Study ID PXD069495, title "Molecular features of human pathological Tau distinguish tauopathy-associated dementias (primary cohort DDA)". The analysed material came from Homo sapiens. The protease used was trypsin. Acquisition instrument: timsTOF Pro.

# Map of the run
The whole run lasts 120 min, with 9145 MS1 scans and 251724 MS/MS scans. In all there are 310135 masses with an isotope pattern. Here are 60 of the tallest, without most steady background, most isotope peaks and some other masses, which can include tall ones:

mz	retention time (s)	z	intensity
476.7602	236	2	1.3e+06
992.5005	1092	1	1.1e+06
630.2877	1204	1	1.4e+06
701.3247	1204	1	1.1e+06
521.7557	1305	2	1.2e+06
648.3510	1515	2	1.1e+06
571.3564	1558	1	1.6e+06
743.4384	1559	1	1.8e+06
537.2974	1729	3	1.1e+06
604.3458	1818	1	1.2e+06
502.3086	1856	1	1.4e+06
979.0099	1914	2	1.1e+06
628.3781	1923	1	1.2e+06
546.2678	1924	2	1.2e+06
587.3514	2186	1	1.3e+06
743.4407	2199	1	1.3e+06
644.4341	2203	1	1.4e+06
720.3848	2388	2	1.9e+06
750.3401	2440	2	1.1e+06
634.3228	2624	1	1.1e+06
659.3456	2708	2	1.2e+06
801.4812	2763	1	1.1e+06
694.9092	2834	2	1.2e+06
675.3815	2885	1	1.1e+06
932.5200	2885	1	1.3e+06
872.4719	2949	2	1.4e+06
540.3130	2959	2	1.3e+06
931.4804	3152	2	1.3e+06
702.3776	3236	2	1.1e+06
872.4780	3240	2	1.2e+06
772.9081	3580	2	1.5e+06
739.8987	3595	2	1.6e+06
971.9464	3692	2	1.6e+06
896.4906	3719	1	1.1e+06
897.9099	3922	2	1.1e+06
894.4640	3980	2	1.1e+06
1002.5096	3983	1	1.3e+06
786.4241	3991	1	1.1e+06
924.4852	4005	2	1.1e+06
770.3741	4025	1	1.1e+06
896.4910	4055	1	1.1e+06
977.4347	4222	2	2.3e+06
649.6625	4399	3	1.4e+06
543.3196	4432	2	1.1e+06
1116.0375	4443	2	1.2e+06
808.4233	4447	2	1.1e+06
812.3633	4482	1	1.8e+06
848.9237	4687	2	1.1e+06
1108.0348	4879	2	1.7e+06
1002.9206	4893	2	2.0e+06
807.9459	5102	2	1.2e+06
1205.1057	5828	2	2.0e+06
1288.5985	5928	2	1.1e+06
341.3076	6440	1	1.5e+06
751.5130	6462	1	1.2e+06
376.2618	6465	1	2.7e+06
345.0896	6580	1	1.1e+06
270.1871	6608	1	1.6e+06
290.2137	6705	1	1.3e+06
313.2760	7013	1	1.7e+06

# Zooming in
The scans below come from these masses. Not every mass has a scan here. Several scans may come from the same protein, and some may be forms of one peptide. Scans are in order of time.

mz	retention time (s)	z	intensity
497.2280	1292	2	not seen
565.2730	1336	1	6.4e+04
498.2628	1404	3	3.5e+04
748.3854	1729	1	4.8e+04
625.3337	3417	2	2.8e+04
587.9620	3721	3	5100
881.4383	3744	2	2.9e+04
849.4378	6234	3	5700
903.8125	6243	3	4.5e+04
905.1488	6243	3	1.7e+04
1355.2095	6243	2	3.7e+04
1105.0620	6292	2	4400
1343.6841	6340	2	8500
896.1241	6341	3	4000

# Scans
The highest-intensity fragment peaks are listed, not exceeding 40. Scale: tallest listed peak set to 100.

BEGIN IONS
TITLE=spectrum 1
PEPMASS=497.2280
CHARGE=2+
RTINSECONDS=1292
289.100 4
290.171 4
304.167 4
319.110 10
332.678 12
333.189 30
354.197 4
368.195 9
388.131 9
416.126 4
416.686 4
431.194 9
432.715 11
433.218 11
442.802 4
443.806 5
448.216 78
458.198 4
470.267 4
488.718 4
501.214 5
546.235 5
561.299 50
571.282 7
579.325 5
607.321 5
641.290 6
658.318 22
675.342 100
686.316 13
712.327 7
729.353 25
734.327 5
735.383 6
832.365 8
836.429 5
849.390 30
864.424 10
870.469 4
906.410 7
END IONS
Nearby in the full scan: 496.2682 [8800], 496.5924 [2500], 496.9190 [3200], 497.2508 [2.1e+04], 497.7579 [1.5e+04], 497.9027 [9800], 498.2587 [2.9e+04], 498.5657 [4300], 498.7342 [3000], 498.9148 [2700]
Interpreted peaks: b3 319.110, y3 333.189, b4-NH3 416.126, y7-NH3++ 416.686, y4-NH3 431.194, y4 448.216, b5 546.235, y5 561.299, y6-NH3 658.318, y6 675.342, y7-NH3 832.365, y7 849.390, y8 906.410
Proposed sequence: SGC[Propionamide]NLDSAR
Confidence: confident, 99%
Source protein: L-lactate dehydrogenase B chain (LDHB, P07195) (or a close relative)

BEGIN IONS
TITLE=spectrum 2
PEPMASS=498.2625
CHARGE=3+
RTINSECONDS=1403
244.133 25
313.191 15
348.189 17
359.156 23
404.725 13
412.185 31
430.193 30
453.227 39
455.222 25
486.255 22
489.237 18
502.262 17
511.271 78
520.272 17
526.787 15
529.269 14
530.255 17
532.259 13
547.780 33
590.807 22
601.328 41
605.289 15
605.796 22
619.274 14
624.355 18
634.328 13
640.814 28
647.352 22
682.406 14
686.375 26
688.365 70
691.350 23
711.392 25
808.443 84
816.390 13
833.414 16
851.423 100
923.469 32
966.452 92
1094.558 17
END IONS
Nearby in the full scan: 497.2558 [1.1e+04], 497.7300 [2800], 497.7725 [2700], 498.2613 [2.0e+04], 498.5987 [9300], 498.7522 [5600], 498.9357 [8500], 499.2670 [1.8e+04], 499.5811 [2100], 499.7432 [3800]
Interpreted peaks: y3 348.189, internal-DKD 359.156, internal-ADKD 430.193, y5 502.262, b10-NH3++ 529.269, y10++ 547.780, y6 601.328, y11++ 605.289, y12++ 640.814, y7 688.365, y8-H2O 833.414, y8 851.423, y9 966.452, y10 1094.558
Proposed sequence: IVADKDYSVT[Dehydrated]ANSK
Confidence: leaning, 65%
Runners-up: IVADKDYS[Dehydrated]VTANSK [doubtful, 10%]
The site of the modification is ambiguous.
Source protein: L-lactate dehydrogenase B chain (LDHB, P07195), if the peptide is right

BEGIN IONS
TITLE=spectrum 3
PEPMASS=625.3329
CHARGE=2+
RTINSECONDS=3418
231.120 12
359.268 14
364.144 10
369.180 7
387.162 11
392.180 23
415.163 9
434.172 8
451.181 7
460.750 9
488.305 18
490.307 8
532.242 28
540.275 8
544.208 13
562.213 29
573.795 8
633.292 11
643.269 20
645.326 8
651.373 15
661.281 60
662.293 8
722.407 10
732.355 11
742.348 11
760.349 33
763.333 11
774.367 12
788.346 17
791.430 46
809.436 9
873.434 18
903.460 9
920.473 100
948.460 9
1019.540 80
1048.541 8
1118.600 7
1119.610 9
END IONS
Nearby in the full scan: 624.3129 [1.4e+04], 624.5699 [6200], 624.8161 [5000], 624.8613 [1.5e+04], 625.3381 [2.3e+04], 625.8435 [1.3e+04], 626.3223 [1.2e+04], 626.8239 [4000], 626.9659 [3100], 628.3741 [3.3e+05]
Interpreted peaks: b2 231.120, y3 359.268, internal-VES[Dehydrated]A 369.180, internal-YEV 392.180, y4 488.305, y5 651.373, y6 722.407, y7 791.430, y8 920.473, y9 1019.540, y10 1118.600, y10 iso1 1119.610
Proposed sequence: MVVES[Dehydrated]AYEVIK
Confidence: leaning, 80%
Runners-up: MVVE[Dehydrated]SAYEVIK [doubtful, 5%]
The site of the modification is ambiguous.
Source protein: L-lactate dehydrogenase B chain (LDHB, P07195)

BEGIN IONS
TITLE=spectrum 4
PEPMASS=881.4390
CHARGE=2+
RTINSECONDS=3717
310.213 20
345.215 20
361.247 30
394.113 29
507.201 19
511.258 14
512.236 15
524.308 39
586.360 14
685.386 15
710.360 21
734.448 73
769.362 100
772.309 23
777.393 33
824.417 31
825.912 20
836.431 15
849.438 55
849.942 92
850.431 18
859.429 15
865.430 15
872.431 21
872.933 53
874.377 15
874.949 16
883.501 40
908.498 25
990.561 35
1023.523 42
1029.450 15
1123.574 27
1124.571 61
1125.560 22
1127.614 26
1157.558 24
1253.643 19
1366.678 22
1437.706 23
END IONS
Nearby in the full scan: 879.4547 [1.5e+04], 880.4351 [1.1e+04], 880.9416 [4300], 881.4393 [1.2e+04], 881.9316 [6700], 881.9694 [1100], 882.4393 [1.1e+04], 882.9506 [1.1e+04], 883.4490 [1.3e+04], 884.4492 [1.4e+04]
Interpreted peaks: y3 345.215, b3 394.113, b4 507.201, y5 586.360, b6 772.309, p-CH4SO++ 849.438, p-CH4SO++ iso1 849.942, p-H2O++ 872.431, p-NH3++ 872.933, y9 990.561, b9 1029.450, y10 1127.614
Proposed sequence: M[Oxidation]MDLQHGSLFLQTPK
Confidence: leaning, 80%
Runners-up: MM[Oxidation]DLQHGSLFLQTPK [doubtful, 15%]
The site of the modification is ambiguous.
Source protein: L-lactate dehydrogenase B chain (LDHB, P07195)

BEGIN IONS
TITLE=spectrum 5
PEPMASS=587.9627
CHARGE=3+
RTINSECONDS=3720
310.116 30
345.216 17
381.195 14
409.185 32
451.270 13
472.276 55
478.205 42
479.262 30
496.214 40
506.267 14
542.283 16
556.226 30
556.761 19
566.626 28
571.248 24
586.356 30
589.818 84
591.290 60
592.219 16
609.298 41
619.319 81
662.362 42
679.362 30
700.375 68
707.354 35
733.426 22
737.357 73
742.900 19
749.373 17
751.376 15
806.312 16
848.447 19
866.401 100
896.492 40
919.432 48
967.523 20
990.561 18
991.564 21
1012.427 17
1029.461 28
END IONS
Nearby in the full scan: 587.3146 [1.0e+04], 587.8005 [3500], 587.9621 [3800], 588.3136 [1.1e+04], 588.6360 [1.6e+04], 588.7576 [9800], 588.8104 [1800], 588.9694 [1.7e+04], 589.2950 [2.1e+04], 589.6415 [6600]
Interpreted peaks: y3 345.216, p-CH4SO+++ 566.626, y5 586.356, y6 733.426, y9 990.561, y9 iso1 991.564, b9-NH3 1012.427, b9 1029.461
Proposed sequence: MM[Oxidation]DLQHGSLFLQTPK
Confidence: doubtful, 30%
Runners-up: M[Oxidation]MDLQHGSLFLQTPK [doubtful, 15%]
The site of the modification is ambiguous.
Source protein: L-lactate dehydrogenase B chain (LDHB, P07195), if the peptide is right

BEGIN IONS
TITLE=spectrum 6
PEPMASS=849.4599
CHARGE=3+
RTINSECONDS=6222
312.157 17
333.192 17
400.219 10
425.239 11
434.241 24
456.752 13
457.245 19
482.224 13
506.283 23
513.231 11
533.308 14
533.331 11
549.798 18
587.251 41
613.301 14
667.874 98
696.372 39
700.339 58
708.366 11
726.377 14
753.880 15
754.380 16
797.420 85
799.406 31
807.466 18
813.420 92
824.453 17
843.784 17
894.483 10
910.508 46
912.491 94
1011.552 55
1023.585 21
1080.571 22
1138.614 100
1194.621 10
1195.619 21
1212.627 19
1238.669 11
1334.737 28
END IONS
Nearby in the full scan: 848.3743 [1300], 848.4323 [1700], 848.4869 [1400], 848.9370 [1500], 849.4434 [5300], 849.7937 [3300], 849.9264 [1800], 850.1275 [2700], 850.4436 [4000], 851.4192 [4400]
Interpreted peaks: internal-PVD 312.157, y2 333.192, internal-VVSN 400.219, internal-PVDI 425.239, y3 434.241, y4 533.308, b5 587.251, internal-PDC[Propionamide]II 613.301, y11++ 667.874, y5 696.372, b6 700.339, y6 797.420, b7 813.420, p-NH3+++ 843.784, b8-H2O 894.483, y7 910.508, b8 912.491, b9 1011.552, y8 1023.585, b10-H2O 1080.571, y9 1138.614, b11-H2O 1194.621, b11-NH3 1195.619, b11 1212.627, y11 1334.737
Proposed sequence: SPDC[Propionamide]IIIVVSNPVDILTYVTWK
Confidence: confident, 99%
Source protein: L-lactate dehydrogenase B chain (LDHB, P07195)

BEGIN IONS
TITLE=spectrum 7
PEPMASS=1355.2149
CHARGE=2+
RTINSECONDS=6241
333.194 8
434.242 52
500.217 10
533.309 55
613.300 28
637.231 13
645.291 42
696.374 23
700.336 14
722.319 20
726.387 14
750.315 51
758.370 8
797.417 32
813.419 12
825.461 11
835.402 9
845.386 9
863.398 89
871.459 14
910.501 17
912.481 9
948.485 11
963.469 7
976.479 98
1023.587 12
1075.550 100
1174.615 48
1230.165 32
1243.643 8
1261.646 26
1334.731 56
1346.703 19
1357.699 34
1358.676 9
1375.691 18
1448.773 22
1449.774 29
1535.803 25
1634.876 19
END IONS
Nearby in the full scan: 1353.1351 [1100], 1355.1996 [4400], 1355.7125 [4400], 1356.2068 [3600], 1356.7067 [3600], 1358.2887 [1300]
Compared with scan 6, this peptide measures about 163.06 Da heavier. Shared peaks include that scan's y2, y3, y4, y5, y6, y7, y8 and y11. Moved by the same mass: scan 6's b5 to 750.315 (b6 here), b6 to 863.398 (b7 here), b7 to 976.479 (b8 here), b8 to 1075.550 (b9 here), b9 to 1174.615 (b10 here).
Interpreted peaks: y2 333.194, y3 434.242, internal-PDC[Propionamide]I 500.217, y4 533.309, internal-PDC[Propionamide]II 613.300, b5 637.231, y5 696.374, a6 722.319, internal-PDC[Propionamide]III 726.387, b6 750.315, y6 797.417, a7 835.402, b7-H2O 845.386, b7 863.398, y7 910.501, a8 948.485, b8 976.479, y8 1023.587, b9 1075.550, b10 1174.615, y21++ 1230.165, b11-H2O 1243.643, b11 1261.646, y11 1334.731, p-NH3++ 1346.703, b12-NH3 1358.676, b12 1375.691, y12 1448.773, y12 iso1 1449.774, y13 1535.803, y14 1634.876
Proposed sequence: YSPDC[Propionamide]IIIVVSNPVDILTYVTWK
Confidence: confident, 99%
Source protein: L-lactate dehydrogenase B chain (LDHB, P07195)

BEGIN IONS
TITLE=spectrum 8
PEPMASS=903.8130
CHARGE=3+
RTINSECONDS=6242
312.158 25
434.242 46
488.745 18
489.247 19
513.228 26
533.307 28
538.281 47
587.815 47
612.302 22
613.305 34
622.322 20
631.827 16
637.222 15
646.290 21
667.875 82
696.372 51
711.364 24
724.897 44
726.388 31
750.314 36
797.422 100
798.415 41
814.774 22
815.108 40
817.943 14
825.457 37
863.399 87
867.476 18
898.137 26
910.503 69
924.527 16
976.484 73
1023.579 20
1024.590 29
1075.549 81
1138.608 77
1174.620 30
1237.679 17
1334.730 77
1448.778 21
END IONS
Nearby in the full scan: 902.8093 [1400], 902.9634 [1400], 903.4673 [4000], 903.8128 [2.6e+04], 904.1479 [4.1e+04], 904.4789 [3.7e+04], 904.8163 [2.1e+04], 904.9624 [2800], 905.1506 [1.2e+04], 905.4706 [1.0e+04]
The same neutral mass as scan 7, in a different charge state and at about the same time. The peaks in common include that scan's y3, y4, y5, y6, y7, y8, y11 and y12.
Interpreted peaks: internal-PVD 312.158, y3 434.242, y4 533.307, internal-PDC[Propionamide]II 613.305, b5 637.222, y11++ 667.875, y5 696.372, y12++ 724.897, internal-PDC[Propionamide]III 726.388, b6 750.314, y6 797.422, y14++ 817.943, b7 863.399, y15++ 867.476, p-NH3+++ 898.137, y7 910.503, b8 976.484, y8 1023.579, b9 1075.549, y9 1138.608, b10 1174.620, y10 1237.679, y11 1334.730, y12 1448.778
Proposed sequence: YSPDC[Propionamide]IIIVVSNPVDILTYVTWK
Confidence: confident, 99%
Source protein: L-lactate dehydrogenase B chain (LDHB, P07195)

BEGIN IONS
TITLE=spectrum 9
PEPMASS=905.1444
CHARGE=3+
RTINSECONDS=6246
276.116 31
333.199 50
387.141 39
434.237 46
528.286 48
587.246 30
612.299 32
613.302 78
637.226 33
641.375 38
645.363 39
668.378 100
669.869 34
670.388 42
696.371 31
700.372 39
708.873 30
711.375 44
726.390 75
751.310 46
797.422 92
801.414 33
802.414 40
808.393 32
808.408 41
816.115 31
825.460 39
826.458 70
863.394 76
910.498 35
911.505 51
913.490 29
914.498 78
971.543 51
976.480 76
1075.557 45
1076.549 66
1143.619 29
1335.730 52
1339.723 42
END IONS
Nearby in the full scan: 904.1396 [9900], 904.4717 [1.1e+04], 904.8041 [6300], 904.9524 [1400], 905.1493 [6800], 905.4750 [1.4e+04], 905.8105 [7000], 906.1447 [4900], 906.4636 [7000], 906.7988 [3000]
Interpreted peaks: none made
Proposed sequence: unidentified

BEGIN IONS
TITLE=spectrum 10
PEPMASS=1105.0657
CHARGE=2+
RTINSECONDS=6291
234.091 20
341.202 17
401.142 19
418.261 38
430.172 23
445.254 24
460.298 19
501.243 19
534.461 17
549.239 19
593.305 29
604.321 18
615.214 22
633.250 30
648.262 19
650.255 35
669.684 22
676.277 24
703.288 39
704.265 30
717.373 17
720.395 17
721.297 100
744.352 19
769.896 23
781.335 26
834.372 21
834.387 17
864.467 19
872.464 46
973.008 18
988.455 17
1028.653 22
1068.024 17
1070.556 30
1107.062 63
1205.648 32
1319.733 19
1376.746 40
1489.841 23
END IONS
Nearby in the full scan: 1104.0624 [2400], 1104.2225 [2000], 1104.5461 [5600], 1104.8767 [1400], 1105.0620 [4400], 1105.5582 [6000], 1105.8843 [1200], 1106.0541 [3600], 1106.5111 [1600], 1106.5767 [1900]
Interpreted peaks: b5 650.255, b6-H2O 703.288, b6-NH3 704.265, y6 720.395, b6 721.297, b7 834.372, y16-H2O++ 864.467, y11 1205.648
Proposed sequence: [Formyl]-GYTNWAIGLSVADLIESMLK
Confidence: doubtful, 35%
Source protein: L-lactate dehydrogenase B chain (LDHB, P07195), if the peptide is right

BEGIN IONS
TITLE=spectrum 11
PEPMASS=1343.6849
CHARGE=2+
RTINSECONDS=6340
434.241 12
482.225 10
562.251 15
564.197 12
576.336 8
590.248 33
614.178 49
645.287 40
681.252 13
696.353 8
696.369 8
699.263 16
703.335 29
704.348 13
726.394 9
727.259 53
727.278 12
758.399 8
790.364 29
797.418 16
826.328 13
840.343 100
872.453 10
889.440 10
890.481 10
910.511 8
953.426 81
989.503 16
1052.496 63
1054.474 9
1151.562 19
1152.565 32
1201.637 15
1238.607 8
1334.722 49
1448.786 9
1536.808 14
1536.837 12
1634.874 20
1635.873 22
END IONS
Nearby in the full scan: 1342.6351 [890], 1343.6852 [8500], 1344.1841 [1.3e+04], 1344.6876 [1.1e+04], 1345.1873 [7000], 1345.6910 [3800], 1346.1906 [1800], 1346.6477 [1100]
Against scan 7, the neutral mass is about 23.06 Da lighter. Recurring here: scan 7's y3, y5, y6, y7, y11, y12 and y14. Shifted by that mass: scan 7's b5 to 614.178, b6 to 727.259, b7 to 840.343, b8 to 953.426, b9 to 1052.496.
Interpreted peaks: y3 434.241, internal-PDC[Trioxidation]II 590.248, b5 614.178, y5 696.369, a6 699.263, internal-PDC[Trioxidation]III 703.335, b6 727.259, y6 797.418, b7 840.343, y7 910.511, b8 953.426, b9 1052.496, b10 1151.562, b11 1238.607, y11 1334.722, y12 1448.786, y14 1634.874, y14 iso1 1635.873
Proposed sequence: YSPDC[Trioxidation]IIIVVSNPVDILTYVTWK
Confidence: fairly confident, 85%
Source protein: L-lactate dehydrogenase B chain (LDHB, P07195)

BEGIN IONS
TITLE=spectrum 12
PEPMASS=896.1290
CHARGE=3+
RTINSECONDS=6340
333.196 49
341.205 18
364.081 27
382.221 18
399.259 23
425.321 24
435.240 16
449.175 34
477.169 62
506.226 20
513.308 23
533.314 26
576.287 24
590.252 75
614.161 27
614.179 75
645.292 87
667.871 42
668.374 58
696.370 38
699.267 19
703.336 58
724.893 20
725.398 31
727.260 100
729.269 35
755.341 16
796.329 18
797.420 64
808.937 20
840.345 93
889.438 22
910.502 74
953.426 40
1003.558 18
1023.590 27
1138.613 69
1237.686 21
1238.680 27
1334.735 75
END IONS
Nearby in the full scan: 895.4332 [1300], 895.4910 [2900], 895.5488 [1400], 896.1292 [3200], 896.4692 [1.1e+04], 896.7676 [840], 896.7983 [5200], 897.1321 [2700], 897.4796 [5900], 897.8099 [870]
Same neutral mass as scan 11, in a different charge state and at about the same time. Shared peaks include that scan's b5, b6, b7, b8, y5, y6, y7 and y11.
Interpreted peaks: y2 333.196, internal-PDC[Trioxidation] 364.081, internal-IVVS 399.259, y4 533.314, internal-PDC[Trioxidation]II 590.252, b5 614.179, y11++ 667.871, y11++ iso1 668.374, y5 696.370, a6 699.267, internal-PDC[Trioxidation]III 703.336, y12++ 724.893, y12++ iso1 725.398, b6 727.260, y6 797.420, y14-H2O++ 808.937, b7 840.345, y7 910.502, b8 953.426, y8 1023.590, y9 1138.613, y10 1237.686, y10 iso1 1238.680, y11 1334.735
Proposed sequence: YSPDC[Trioxidation]IIIVVSNPVDILTYVTWK
Confidence: fairly confident, 85%
Source protein: L-lactate dehydrogenase B chain (LDHB, P07195)

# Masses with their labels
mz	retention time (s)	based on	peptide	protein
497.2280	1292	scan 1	SGC[Propionamide]NLDSAR	LDHB (or a close relative)
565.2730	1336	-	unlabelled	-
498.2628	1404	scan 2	IVADKDYSVT[Dehydrated]ANSK (uncertain)	LDHB, if the peptide is right
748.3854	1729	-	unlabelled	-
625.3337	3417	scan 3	MVVES[Dehydrated]AYEVIK (site uncertain)	LDHB
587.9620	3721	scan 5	MM[Oxidation]DLQHGSLFLQTPK (only a guess)	LDHB, if the peptide is right
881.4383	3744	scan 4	M[Oxidation]MDLQHGSLFLQTPK (site uncertain)	LDHB
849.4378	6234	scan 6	SPDC[Propionamide]IIIVVSNPVDILTYVTWK	LDHB
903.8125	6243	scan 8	YSPDC[Propionamide]IIIVVSNPVDILTYVTWK	LDHB
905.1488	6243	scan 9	unlabelled	-
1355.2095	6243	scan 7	YSPDC[Propionamide]IIIVVSNPVDILTYVTWK	LDHB
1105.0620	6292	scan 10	[Formyl]-GYTNWAIGLSVADLIESMLK (only a guess)	LDHB, if the peptide is right
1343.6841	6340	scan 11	YSPDC[Trioxidation]IIIVVSNPVDILTYVTWK	LDHB
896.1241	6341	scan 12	YSPDC[Trioxidation]IIIVVSNPVDILTYVTWK	LDHB

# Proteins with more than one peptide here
- Scans 1, 3, 4, 6, 7, 8, 11 and 12: 5 peptides of L-lactate dehydrogenase B chain (LDHB, P07195). These scans cover residues 63-77, 128-150, 162-170 and 234-244 of its 334 residues. 1 of the peptides could also come from a close relative. Scans 2, 5 and 10 may belong here too.